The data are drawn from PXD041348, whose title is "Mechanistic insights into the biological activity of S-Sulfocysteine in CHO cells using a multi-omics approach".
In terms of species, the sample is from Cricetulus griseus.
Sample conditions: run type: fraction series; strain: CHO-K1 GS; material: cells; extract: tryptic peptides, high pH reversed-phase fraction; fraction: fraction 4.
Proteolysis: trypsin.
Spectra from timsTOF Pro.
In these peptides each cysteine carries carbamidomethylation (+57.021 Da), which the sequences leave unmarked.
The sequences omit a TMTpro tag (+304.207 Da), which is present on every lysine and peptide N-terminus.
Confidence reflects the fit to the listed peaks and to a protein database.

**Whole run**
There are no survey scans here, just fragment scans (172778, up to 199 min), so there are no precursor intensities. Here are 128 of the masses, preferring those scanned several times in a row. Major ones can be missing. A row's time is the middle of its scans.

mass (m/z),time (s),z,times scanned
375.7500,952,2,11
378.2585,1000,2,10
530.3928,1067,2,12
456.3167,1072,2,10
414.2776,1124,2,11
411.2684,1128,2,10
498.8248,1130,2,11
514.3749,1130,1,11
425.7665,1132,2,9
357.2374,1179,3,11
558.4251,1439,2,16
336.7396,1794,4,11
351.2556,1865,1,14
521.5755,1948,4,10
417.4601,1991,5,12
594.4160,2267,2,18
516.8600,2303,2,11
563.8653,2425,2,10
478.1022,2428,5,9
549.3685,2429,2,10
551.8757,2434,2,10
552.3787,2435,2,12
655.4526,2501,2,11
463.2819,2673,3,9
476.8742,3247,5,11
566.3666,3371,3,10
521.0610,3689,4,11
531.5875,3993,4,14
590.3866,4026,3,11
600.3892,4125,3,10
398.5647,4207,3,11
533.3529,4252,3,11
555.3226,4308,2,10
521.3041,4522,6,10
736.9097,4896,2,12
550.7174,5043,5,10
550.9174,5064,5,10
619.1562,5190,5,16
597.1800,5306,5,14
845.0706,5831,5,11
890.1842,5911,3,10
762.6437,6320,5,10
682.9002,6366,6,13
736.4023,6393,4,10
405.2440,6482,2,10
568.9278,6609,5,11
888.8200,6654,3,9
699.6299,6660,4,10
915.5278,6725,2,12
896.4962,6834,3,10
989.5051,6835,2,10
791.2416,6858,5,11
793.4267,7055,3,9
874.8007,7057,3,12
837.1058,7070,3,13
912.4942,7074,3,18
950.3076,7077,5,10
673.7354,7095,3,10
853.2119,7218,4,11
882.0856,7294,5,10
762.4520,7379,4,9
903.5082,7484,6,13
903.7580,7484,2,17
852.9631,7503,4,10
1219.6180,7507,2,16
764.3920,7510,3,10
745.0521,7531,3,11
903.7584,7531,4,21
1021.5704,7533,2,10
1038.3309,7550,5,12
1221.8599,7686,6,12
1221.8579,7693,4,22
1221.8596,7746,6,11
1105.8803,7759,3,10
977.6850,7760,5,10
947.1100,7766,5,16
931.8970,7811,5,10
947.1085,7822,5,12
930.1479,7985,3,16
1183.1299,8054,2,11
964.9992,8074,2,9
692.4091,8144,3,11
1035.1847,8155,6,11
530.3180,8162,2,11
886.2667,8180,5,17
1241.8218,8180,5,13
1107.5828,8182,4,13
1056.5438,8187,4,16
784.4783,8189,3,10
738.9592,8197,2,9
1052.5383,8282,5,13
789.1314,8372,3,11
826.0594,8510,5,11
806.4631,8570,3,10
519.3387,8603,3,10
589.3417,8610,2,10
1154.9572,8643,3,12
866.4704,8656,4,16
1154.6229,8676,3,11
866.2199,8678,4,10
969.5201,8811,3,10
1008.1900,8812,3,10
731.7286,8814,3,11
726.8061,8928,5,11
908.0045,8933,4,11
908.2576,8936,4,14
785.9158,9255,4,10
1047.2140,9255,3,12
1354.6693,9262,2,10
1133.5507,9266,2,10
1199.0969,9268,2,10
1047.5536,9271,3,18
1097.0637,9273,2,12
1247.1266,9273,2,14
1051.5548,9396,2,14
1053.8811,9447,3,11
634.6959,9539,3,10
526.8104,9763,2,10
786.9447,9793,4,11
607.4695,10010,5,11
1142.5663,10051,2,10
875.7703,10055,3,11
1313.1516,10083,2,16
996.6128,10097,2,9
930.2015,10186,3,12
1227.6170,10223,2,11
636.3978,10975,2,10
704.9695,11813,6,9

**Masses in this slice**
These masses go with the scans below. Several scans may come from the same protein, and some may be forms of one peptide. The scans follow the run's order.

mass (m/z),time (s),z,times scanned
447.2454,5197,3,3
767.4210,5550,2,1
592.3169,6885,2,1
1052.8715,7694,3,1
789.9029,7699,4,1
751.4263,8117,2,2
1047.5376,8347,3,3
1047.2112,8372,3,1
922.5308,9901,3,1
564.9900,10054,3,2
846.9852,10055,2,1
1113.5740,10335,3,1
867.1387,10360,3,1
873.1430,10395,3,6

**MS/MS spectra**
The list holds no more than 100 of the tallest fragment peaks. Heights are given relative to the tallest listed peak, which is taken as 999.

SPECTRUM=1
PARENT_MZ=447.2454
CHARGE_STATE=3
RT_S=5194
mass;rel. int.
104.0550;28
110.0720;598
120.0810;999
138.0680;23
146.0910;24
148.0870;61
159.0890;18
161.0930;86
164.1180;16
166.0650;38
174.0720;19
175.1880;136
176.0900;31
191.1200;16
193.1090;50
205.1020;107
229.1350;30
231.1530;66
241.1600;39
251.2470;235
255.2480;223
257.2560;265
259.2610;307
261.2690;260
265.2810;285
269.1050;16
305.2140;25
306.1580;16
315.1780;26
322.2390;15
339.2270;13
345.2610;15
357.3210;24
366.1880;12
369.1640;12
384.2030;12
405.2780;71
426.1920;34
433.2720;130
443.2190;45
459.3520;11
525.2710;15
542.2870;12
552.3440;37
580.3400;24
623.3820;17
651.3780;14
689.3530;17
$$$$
Interpretation: QFAFVHMR
Posterior probability: 0.99
Protein: RNA-binding protein 14 (LOC100757535, A0A061I8L8)
Assigned peaks: immonium H = 110.07 | immonium F = 120.08 | HM internal = 269.11 | whole tag = 305.21 | y2 = 306.16 | FVH internal = 384.20 | a1 = 405.28 | y3-NH3 = 426.19 | b1 = 433.27 | y3 = 443.22 | y4 = 542.29 | a2 = 552.34 | b2 = 580.34 | a3 = 623.38 | b3 = 651.38 | y5 = 689.35

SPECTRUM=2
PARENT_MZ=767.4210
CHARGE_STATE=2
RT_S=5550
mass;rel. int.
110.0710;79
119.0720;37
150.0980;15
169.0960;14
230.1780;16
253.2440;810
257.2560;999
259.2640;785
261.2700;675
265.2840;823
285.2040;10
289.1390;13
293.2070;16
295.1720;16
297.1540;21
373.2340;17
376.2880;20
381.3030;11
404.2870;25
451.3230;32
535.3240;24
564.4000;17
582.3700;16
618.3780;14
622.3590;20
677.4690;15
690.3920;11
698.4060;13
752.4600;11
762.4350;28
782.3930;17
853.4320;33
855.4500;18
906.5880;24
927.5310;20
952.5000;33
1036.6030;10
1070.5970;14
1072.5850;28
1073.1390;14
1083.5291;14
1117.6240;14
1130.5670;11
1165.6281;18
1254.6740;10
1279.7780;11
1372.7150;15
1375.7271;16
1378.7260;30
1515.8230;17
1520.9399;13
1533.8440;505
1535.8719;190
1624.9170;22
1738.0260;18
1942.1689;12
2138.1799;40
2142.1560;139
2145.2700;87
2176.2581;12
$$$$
Interpretation: VMSCAVMK
Posterior probability: 0.90
Protein: RNA-binding protein 14 (LOC100757535, A0A061I8L8)
Assigned peaks: a1 = 376.29 | b1 = 404.29 | y1 = 451.32 | b2 = 535.32 | y2 = 582.37 | b3 = 622.36 | y4 = 752.46 | b4 = 782.39 | b5 = 853.43 | b6 = 952.50 | b7 = 1083.53 | y7 = 1130.57

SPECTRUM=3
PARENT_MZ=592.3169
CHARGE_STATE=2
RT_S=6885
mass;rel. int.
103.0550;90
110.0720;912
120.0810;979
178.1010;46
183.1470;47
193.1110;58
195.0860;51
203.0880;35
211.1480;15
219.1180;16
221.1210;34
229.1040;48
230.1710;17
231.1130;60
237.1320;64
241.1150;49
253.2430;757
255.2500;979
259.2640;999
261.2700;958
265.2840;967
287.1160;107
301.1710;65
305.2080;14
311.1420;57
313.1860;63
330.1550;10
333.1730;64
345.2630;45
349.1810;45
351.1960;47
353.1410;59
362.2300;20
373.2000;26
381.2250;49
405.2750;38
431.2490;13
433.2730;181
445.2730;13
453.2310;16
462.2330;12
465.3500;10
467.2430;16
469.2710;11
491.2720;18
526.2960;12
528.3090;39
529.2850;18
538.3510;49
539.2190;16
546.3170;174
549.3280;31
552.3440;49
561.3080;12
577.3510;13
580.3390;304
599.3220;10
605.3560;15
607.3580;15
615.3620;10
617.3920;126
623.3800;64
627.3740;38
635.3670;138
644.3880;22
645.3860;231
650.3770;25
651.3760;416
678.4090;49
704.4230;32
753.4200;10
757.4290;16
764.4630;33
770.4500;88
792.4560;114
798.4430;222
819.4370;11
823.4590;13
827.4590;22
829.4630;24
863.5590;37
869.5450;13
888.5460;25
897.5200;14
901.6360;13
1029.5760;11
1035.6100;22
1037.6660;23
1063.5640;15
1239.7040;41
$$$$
Interpretation: unidentified

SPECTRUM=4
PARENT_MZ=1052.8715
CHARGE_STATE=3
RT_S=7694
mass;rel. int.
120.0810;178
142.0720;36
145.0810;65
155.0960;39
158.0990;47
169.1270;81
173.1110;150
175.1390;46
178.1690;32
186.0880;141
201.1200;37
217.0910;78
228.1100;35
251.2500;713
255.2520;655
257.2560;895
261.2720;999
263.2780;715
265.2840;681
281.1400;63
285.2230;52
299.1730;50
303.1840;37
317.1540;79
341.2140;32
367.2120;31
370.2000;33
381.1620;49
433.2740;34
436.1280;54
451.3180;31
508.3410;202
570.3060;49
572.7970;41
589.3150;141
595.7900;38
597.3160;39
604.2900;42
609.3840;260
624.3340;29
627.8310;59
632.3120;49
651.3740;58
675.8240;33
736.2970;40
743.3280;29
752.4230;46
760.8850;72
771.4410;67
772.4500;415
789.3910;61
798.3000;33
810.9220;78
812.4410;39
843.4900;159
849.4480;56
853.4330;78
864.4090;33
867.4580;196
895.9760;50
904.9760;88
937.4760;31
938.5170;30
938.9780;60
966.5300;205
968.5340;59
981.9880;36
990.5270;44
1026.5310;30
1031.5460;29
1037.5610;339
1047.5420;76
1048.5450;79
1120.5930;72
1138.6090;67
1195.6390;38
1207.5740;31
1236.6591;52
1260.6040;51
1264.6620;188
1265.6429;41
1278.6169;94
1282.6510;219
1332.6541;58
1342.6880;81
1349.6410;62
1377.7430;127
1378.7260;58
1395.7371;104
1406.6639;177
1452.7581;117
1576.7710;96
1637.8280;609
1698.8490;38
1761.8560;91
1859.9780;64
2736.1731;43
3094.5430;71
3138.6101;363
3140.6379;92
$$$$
Interpretation: QAFTDVATGSLGQGLGAACGM[+15.9949]AYTGK
Posterior probability: 0.99
Protein: Transketolase (Tkt, G3GUU5)
Assigned peaks: immonium F = 120.08 | LGQ internal = 299.17 | b1 = 433.27 | ACGM[+15.9949] internal = 436.13 | y1 = 451.32 | y2 = 508.34 | y8-NH3²⁺ = 595.79 | y8²⁺ = 604.29 | y3 = 609.38 | b3 = 651.37 | b4 = 752.42 | y4 = 772.45 | y5 = 843.49 | b5-H2O = 849.45 | b5 = 867.46 | a6 = 938.52 | b6 = 966.53 | y6 = 990.53 | b7 = 1037.56 | y7 = 1047.54 | y7 M+1 = 1048.55 | b8-H2O = 1120.59 | b8 = 1138.61 | b9 = 1195.64 | y8 = 1207.57 | y9-H2O = 1260.60 | b10-H2O = 1264.66 | b10-NH3 = 1265.64 | y9 = 1278.62 | b10 = 1282.65 | y10 = 1349.64 | b11-H2O = 1377.74 | b11-NH3 = 1378.73 | b11 = 1395.74 | y11 = 1406.66 | b12 = 1452.76 | y13 = 1576.77 | b14 = 1637.83 | y15 = 1761.86

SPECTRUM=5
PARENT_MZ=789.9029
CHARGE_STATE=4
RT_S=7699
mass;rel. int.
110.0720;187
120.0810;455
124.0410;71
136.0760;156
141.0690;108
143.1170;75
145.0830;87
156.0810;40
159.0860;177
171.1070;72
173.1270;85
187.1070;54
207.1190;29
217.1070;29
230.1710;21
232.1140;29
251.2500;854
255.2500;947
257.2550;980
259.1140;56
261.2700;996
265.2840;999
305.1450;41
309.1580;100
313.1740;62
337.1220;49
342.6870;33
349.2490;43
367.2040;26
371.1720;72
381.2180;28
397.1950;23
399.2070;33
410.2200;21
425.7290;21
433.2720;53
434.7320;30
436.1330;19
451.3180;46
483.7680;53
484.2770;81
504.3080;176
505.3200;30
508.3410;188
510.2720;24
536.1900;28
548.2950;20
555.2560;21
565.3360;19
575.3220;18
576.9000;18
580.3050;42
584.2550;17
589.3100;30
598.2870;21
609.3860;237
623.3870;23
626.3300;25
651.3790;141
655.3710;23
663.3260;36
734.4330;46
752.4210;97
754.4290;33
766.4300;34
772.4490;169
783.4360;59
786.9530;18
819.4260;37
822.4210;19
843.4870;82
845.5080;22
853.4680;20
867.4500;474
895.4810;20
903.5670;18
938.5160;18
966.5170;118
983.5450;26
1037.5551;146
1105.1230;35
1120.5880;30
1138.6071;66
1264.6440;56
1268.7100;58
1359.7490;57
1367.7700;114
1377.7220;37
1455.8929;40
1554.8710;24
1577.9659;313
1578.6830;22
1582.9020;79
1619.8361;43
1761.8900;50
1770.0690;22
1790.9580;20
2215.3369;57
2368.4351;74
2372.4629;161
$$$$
Same neutral mass as scan 4, at another charge and at about the same time. The peaks in common include scan 4's b6, b7, b8, y1, y2, y3, y4 and y5.
Interpretation: QAFTDVATGSLGQGLGAACGM[+15.9949]AYTGK
Posterior probability: 0.99
Protein: Transketolase (Tkt, G3GUU5)
Assigned peaks: immonium F = 120.08 | immonium Y = 136.08 | b1 = 433.27 | ACGM[+15.9949] internal = 436.13 | y1 = 451.32 | b2 = 504.31 | y2 = 508.34 | y3 = 609.39 | a3 = 623.39 | b3 = 651.38 | b4 = 752.42 | y4 = 772.45 | y5 = 843.49 | b5 = 867.45 | b6 = 966.52 | y7-CH4SO = 983.55 | b7 = 1037.56 | b8-H2O = 1120.59 | b8 = 1138.61 | b10-H2O = 1264.64 | b11-H2O = 1377.72 | b14-H2O = 1619.84

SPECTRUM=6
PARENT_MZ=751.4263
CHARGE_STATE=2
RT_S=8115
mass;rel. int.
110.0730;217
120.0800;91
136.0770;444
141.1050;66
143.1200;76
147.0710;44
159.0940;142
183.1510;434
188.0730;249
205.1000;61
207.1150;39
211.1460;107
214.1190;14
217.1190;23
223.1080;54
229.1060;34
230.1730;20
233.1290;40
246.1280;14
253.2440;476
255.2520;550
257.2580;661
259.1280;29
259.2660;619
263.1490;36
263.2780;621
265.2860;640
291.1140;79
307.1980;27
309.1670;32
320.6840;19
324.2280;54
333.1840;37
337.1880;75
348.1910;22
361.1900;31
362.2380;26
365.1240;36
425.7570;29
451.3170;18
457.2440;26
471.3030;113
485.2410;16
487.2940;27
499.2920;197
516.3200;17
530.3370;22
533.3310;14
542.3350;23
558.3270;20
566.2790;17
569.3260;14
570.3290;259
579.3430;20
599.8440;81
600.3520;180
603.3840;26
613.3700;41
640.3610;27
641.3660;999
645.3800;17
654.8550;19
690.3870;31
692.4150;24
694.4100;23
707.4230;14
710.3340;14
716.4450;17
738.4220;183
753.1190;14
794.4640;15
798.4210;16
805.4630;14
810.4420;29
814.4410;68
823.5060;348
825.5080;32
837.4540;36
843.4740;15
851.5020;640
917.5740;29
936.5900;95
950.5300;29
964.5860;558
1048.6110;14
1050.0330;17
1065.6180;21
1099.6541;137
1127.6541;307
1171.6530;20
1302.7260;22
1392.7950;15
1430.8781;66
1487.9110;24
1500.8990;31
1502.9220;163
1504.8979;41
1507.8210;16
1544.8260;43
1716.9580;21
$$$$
Interpretation: GHAAPILYAVW
Posterior probability: 0.99
Protein: Transketolase (Tkt, G3GUU5)
Assigned peaks: immonium H = 110.07 | immonium Y = 136.08 | immonium W = 159.09 | y1 = 205.10 | PIL internal = 324.23 | LYA internal = 348.19 | b1 = 362.24 | a2 = 471.30 | b2 = 499.29 | a3 = 542.34 | PILYA internal = 558.33 | b3 = 570.33 | b9²⁺ = 599.84 | a4 = 613.37 | b4 = 641.37 | b5 = 738.42 | a6 = 823.51 | b6 = 851.50 | a7 = 936.59 | b7 = 964.59 | a8 = 1099.65 | b8 = 1127.65

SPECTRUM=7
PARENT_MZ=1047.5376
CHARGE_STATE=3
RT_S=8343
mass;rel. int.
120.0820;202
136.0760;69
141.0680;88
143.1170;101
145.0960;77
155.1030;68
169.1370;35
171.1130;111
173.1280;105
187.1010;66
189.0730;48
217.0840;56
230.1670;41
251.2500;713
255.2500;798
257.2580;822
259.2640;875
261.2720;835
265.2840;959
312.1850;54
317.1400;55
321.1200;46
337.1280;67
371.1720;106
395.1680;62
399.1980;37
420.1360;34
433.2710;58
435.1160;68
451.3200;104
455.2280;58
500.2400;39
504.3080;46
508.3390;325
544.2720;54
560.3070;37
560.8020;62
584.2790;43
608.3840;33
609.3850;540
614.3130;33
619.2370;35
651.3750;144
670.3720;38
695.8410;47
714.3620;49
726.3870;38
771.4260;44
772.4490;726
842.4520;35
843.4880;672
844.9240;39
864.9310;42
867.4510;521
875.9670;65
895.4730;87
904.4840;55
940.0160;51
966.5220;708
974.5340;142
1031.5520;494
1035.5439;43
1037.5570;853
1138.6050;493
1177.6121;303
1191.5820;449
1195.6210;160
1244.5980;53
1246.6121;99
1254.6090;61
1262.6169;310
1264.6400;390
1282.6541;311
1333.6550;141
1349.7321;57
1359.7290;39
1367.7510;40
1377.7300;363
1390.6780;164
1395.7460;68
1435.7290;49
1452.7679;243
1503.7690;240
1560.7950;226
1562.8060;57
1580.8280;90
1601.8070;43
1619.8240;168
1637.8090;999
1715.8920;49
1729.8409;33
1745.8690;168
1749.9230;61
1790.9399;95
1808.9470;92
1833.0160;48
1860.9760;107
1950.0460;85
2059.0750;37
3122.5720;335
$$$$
Relative to scan 5, the neutral mass is about 15.99 Da lighter. Recurring here: scan 5's b6, b7, b8, y1, y2, y3, y4 and y5.
Interpretation: QAFTDVATGSLGQGLGAACGMAYTGK
Posterior probability: 0.99
Protein: Transketolase (Tkt, G3GUU5)
Assigned peaks: immonium F = 120.08 | immonium Y = 136.08 | VA-CO internal = 143.12 | VA internal = 171.11 | ACGM internal = 420.14 | b1 = 433.27 | y1 = 451.32 | b2 = 504.31 | y2 = 508.34 | y3 = 609.39 | b3 = 651.38 | y11²⁺ = 695.84 | y4 = 772.45 | y5 = 843.49 | y14²⁺ = 844.92 | y15-NH3²⁺ = 864.93 | b5 = 867.45 | b6 = 966.52 | y6 = 974.53 | y7 = 1031.55 | b7 = 1037.56 | b8 = 1138.61 | b9-H2O = 1177.61 | y8 = 1191.58 | b9 = 1195.62 | y9-H2O = 1244.60 | y9 = 1262.62 | b10-H2O = 1264.64 | b10 = 1282.65 | y10 = 1333.66 | a11 = 1367.75 | b11-H2O = 1377.73 | y11 = 1390.68 | b11 = 1395.75 | b12-NH3 = 1435.73 | b12 = 1452.77 | y12 = 1503.77 | y13 = 1560.80 | b13-H2O = 1562.81 | b13 = 1580.83 | b14-H2O = 1619.82 | y15 = 1745.87 | b16-NH3 = 1790.94 | b17-H2O = 1860.98 | b18 = 1950.05

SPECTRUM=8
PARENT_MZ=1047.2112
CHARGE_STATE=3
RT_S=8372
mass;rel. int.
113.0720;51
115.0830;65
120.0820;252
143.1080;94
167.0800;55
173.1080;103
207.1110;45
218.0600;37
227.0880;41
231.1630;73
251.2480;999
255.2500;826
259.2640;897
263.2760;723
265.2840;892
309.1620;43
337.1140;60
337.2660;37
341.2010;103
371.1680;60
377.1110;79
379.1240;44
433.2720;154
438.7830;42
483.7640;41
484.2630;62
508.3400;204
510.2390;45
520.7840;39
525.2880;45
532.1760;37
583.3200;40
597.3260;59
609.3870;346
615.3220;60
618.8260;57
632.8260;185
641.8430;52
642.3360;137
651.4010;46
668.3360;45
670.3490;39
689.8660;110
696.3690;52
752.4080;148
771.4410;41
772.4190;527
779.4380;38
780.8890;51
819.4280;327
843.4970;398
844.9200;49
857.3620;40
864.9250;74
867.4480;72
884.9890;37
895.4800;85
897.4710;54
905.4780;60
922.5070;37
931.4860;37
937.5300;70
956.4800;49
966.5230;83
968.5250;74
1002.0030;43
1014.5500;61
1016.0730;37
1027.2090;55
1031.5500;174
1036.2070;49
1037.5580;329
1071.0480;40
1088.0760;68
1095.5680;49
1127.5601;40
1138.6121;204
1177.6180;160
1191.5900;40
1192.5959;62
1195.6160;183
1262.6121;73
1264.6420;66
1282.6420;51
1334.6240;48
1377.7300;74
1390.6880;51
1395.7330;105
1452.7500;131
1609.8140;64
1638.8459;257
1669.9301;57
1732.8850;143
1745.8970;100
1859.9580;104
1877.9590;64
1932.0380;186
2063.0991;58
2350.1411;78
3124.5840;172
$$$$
Interpretation: LSFVDVATGSLGQGLGAACGMAYTGK
Posterior probability: 0.90
Protein: a variant or close relative of Transketolase (Tkt, G3GUU5)
Assigned peaks: immonium F = 120.08 | y2 = 508.34 | y3 = 609.39 | y13²⁺ = 780.89 | y5 = 843.50 | y14²⁺ = 844.92 | y15-NH3²⁺ = 864.93 | y18²⁺ = 1002.00 | y7 = 1031.55 | y8 = 1191.59 | y9 = 1262.61 | y11 = 1390.69 | y15 = 1745.90 | b18-NH3 = 1932.04 | b22-H2O = 2350.14

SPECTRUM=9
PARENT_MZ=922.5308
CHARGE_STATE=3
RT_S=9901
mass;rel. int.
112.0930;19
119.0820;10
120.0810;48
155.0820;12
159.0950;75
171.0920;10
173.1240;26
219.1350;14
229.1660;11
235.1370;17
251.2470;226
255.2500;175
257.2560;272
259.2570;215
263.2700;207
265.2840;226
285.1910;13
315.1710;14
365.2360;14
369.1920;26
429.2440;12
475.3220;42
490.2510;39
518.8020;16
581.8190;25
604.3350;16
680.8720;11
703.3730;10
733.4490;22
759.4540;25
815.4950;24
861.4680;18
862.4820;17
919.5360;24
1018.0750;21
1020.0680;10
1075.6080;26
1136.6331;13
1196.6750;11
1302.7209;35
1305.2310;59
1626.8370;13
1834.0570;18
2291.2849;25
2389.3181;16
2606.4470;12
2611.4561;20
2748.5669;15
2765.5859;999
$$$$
Interpretation: AVWAEAGFLPETELLNLRK
Posterior probability: 0.45
Protein: Transketolase (Tkt, G3GUU5), if the peptide is right
Assigned peaks: immonium F = 120.08 | b2 = 475.32 | y11²⁺ = 815.50 | b5 = 861.47 | y13 = 1834.06 | y17 = 2291.28 | parent = 2765.59

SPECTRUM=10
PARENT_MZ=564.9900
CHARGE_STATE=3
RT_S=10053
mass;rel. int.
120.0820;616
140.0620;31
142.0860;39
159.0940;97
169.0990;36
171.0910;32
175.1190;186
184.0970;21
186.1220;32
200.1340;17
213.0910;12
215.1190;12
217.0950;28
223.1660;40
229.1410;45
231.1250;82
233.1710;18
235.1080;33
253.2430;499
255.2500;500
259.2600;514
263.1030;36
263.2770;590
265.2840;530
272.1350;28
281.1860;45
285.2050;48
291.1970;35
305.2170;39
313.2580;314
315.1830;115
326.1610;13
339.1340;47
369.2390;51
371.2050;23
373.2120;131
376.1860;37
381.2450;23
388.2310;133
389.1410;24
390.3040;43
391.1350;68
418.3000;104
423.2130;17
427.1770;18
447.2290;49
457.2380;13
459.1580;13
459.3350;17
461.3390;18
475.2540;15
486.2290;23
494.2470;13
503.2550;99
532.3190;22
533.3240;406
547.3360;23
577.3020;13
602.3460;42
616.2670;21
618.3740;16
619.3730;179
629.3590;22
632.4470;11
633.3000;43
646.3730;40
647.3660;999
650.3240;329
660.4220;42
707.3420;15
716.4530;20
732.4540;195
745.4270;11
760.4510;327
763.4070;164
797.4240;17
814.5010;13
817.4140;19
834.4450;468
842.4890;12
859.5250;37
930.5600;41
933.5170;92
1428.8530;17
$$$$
Interpretation: LDNLVAIFDVNR
Posterior probability: 0.99
Protein: Transketolase (Tkt, G3GUU5)
Assigned peaks: immonium F = 120.08 | y1 = 175.12 | FD-CO internal = 235.11 | FD internal = 263.10 | y2-NH3 = 272.14 | y3-NH3 = 371.21 | IFD internal = 376.19 | y3 = 388.23 | a1 = 390.30 | b1 = 418.30 | IFDV internal = 475.25 | y4-NH3 = 486.23 | y4 = 503.26 | b2 = 533.32 | a3 = 619.37 | b3-H2O = 629.36 | y5-NH3 = 633.30 | b3 = 647.37 | y5 = 650.32 | a4 = 732.45 | b4 = 760.45 | y6 = 763.41 | y7-NH3 = 817.41 | y7 = 834.45 | b5-NH3 = 842.49 | b5 = 859.53 | b6 = 930.56 | y8 = 933.52

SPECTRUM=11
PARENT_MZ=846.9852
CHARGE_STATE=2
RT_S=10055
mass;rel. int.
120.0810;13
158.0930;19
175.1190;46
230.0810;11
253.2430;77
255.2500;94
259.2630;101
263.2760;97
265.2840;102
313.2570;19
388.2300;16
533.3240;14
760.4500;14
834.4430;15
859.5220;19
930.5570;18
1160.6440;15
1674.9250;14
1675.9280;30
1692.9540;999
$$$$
The same neutral mass as scan 10, in a different charge state and at about the same time. Shared peaks include scan 10's b2, b4, b5, b6, y1, y3 and y7.
Interpretation: LDNLVAIFDVNR
Posterior probability: 0.90
Protein: Transketolase (Tkt, G3GUU5)
Assigned peaks: immonium F = 120.08 | y1-NH3 = 158.09 | y1 = 175.12 | y3 = 388.23 | b2 = 533.32 | b4 = 760.45 | y7 = 834.44 | b5 = 859.52 | b6 = 930.56 | y10 = 1160.64 | parent = 1692.95

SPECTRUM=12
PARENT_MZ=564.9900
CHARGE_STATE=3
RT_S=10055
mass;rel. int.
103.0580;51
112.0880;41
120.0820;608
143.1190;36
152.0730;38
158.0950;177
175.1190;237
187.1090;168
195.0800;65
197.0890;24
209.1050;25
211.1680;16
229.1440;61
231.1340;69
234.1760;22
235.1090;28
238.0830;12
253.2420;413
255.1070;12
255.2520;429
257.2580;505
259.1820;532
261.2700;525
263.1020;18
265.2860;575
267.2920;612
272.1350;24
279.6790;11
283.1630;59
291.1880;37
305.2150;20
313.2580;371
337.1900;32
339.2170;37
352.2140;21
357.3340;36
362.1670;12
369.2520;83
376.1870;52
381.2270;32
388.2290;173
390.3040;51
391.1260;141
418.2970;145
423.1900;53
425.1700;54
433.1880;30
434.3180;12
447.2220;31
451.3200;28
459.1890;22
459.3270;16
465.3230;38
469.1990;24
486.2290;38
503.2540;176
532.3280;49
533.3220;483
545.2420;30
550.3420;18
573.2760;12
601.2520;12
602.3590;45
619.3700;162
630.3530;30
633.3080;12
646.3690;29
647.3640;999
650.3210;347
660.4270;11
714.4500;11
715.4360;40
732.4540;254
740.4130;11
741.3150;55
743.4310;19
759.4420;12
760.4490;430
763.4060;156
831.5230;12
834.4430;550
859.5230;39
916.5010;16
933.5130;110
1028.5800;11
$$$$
The same precursor as scan 10 and at about the same time. Shared peaks include that scan's b5, y1, y3, y4, y5, y6, y7 and y8.
Interpretation: LDNLVAIFDVNR
Posterior probability: 0.99
Protein: Transketolase (Tkt, G3GUU5)
Assigned peaks: immonium R-NH3 = 112.09 | immonium F = 120.08 | y1 = 175.12 | FD-CO internal = 235.11 | FD internal = 263.10 | y2-NH3 = 272.14 | whole tag = 305.22 | FDV internal = 362.17 | IFD internal = 376.19 | y3 = 388.23 | a1 = 390.30 | b1 = 418.30 | AIFD internal = 447.22 | y4-NH3 = 486.23 | y4 = 503.25 | b2 = 533.32 | a3 = 619.37 | b3 = 647.36 | y5 = 650.32 | a4 = 732.45 | b4-NH3 = 743.43 | b4 = 760.45 | y6 = 763.41 | a5 = 831.52 | y7 = 834.44 | b5 = 859.52 | y8 = 933.51 | y9-H2O = 1028.58

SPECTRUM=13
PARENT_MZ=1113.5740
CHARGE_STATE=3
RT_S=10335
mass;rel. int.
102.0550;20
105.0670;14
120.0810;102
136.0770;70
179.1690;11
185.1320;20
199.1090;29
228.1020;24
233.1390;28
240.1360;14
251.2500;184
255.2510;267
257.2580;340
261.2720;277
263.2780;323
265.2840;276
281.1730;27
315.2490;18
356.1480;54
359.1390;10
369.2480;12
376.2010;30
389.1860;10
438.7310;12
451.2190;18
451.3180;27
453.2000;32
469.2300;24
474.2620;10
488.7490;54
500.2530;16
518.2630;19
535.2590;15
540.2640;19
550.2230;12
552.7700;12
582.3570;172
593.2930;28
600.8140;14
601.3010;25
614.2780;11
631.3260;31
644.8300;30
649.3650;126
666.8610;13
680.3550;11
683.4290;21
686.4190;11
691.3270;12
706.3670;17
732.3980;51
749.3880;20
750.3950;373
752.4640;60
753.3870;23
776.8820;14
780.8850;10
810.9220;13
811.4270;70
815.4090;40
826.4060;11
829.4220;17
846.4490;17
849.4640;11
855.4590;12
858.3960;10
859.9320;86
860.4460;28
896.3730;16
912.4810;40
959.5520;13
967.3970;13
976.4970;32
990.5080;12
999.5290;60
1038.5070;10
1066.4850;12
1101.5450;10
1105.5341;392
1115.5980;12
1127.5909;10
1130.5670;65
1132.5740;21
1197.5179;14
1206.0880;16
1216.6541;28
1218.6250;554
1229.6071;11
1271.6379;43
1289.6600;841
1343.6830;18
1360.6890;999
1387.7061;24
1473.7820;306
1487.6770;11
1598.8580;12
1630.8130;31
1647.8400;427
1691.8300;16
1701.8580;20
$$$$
Compared with scan 2, this peptide measures about 1804.87 Da heavier. The peaks in common include scan 2's y1, y2, y4 and y7.
Interpretation: GADTTPEELAALFAPYGTVMSCAVMK
Posterior probability: 0.99
Protein: RNA-binding protein 14 (LOC100757535, A0A061I8L8)
Assigned peaks: immonium E = 102.06 | immonium F = 120.08 | immonium Y = 136.08 | TP internal = 199.11 | PEE internal = 356.15 | LAAL internal = 369.25 | GTVM internal = 389.19 | y1 = 451.32 | PEEL internal = 469.23 | PYGTV internal = 518.26 | PEELA internal = 540.26 | y2 = 582.36 | b4-H2O = 631.33 | b5-H2O = 732.40 | b5 = 750.40 | y4 = 752.46 | y12-H2O²⁺ = 815.41 | b6-H2O = 829.42 | y13²⁺ = 859.93 | y5 = 912.48 | b7 = 976.50 | y6 = 999.53 | b8 = 1105.53 | y7 = 1130.57 | b9 = 1218.63 | b10-H2O = 1271.64 | b10 = 1289.66 | b11 = 1360.69 | y10 = 1387.71 | b12 = 1473.78 | y12-NH3 = 1630.81 | y12 = 1647.84 | y13-NH3 = 1701.86

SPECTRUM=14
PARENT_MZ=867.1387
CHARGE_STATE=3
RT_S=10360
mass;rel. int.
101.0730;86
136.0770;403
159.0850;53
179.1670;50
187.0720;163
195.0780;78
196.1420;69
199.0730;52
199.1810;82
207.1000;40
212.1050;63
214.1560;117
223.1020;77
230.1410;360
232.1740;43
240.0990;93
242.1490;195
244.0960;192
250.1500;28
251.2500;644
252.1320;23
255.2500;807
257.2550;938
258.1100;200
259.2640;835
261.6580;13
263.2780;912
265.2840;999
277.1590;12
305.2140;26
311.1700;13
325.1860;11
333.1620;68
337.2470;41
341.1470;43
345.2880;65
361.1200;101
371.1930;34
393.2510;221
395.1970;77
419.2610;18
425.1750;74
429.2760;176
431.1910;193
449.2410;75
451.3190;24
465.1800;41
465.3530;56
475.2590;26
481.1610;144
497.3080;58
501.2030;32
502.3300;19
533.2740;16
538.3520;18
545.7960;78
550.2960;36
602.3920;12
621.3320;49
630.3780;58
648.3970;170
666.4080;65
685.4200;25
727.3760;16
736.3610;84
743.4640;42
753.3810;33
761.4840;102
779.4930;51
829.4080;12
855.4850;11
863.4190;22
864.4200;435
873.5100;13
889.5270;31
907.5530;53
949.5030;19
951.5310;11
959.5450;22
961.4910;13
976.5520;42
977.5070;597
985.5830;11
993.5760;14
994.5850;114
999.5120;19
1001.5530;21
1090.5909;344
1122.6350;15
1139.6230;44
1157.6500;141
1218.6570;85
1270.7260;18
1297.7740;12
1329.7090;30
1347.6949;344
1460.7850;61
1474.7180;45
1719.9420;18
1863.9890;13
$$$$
Interpretation: none found

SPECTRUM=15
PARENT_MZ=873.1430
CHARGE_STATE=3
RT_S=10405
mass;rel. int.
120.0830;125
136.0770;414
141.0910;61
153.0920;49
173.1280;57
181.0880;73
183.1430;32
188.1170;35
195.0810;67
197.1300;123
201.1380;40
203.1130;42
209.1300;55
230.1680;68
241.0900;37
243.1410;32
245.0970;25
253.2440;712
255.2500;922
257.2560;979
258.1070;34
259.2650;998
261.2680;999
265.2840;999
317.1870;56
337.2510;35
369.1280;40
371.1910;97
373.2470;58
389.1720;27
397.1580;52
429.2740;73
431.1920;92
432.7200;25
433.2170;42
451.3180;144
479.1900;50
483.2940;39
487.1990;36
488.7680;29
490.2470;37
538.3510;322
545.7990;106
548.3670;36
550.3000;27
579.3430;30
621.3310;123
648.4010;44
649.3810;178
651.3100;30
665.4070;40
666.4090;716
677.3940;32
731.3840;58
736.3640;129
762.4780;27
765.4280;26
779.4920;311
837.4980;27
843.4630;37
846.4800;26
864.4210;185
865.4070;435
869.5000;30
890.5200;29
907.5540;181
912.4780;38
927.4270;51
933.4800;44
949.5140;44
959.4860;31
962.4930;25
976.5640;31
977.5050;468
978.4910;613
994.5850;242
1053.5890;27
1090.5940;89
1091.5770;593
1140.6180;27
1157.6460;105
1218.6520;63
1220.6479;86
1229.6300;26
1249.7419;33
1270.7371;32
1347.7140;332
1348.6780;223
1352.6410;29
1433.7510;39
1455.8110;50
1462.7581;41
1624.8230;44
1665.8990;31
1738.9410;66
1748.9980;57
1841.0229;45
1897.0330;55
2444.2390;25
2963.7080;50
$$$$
Interpretation: NMADQIIQEIYSQIQSK
Posterior probability: 0.99
Protein: Transketolase (Tkt, G3GUU5)
Assigned peaks: immonium Y = 136.08 | IQE internal = 371.19 | y1 = 451.32 | QIIQ internal = 483.29 | y2 = 538.35 | b2 = 550.30 | b3 = 621.33 | y3-H2O = 648.40 | y3-NH3 = 649.38 | y3 = 666.41 | b4 = 736.36 | y4-NH3 = 762.48 | y4 = 779.49 | b5 = 864.42 | y5-NH3 = 890.52 | y5 = 907.55 | a6 = 949.51 | b6-H2O = 959.49 | y6-H2O = 976.56 | b6 = 977.51 | y6 = 994.59 | b7 = 1090.59 | y16-NH3²⁺ = 1091.58 | y7-NH3 = 1140.62 | y7 = 1157.65 | b8 = 1218.65 | y8 = 1270.74 | b9 = 1347.71

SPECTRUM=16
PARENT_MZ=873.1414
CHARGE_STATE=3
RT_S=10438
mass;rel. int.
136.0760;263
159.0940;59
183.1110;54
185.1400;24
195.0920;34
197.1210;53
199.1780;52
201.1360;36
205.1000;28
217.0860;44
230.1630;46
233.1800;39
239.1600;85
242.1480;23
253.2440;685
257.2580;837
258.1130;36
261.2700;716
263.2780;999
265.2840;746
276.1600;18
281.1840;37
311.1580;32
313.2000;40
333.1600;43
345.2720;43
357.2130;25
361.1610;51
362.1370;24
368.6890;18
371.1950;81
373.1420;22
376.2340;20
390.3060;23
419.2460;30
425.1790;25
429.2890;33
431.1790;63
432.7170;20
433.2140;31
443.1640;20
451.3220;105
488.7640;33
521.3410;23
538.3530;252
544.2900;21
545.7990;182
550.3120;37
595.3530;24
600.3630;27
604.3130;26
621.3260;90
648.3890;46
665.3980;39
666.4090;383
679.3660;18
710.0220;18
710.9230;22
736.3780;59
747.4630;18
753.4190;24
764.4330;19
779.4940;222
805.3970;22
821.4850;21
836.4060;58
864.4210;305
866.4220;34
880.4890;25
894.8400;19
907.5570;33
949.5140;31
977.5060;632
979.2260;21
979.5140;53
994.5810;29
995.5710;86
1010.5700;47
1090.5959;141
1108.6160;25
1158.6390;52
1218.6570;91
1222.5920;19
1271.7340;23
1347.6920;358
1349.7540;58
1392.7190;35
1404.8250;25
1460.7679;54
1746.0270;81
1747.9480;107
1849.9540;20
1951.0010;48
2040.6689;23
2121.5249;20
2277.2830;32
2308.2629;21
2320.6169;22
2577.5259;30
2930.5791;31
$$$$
The same precursor as scan 15. Shared peaks include that scan's b8, b9, y1, y2, y3, y4, y5 and y6.
Interpretation: NMADQIIQEIYSQIQSK
Posterior probability: 0.99
Protein: Transketolase (Tkt, G3GUU5)
Assigned peaks: immonium Y = 136.08 | IQE internal = 371.20 | y1 = 451.32 | y2 = 538.35 | b3-NH3 = 604.31 | b3 = 621.33 | y3-H2O = 648.39 | y3 = 666.41 | y10²⁺ = 764.43 | y4 = 779.49 | b5 = 864.42 | y5 = 907.56 | a6 = 949.51 | b6 = 977.51 | y6 = 994.58 | b7 = 1090.60 | b8 = 1218.66 | b9 = 1347.69 | b10 = 1460.77

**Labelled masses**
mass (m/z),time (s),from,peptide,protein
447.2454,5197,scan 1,QFAFVHMR,RNA-binding protein 14 (A0A061I8L8)
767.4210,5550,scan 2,VMSCAVMK,RNA-binding protein 14 (A0A061I8L8)
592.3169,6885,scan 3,unassigned,-
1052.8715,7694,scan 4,QAFTDVATGSLGQGLGAACGM[+15.9949]AYTGK,Tkt
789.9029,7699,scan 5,QAFTDVATGSLGQGLGAACGM[+15.9949]AYTGK,Tkt
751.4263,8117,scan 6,GHAAPILYAVW,Tkt
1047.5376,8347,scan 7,QAFTDVATGSLGQGLGAACGMAYTGK,Tkt
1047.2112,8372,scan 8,LSFVDVATGSLGQGLGAACGMAYTGK,a variant or close relative of Tkt
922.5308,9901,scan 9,AVWAEAGFLPETELLNLRK (only a guess),"Tkt, if the peptide is right"
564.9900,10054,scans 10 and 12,LDNLVAIFDVNR,Tkt
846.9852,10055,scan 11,LDNLVAIFDVNR,Tkt
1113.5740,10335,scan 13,GADTTPEELAALFAPYGTVMSCAVMK,RNA-binding protein 14 (A0A061I8L8)
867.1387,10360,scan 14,unassigned,-
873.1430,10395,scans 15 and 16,NMADQIIQEIYSQIQSK,Tkt

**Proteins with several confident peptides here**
- Scans 1, 2 and 13: 3 peptides of RNA-binding protein 14 (LOC100757535, A0A061I8L8). These scans cover residues 10-43 of its 669 residues.
- Scans 4, 5, 6, 7, 8, 10, 11, 12, 15 and 16: 5 peptides of Transketolase (Tkt, G3GUU5) or of its close relatives. Scan 9 may belong here too.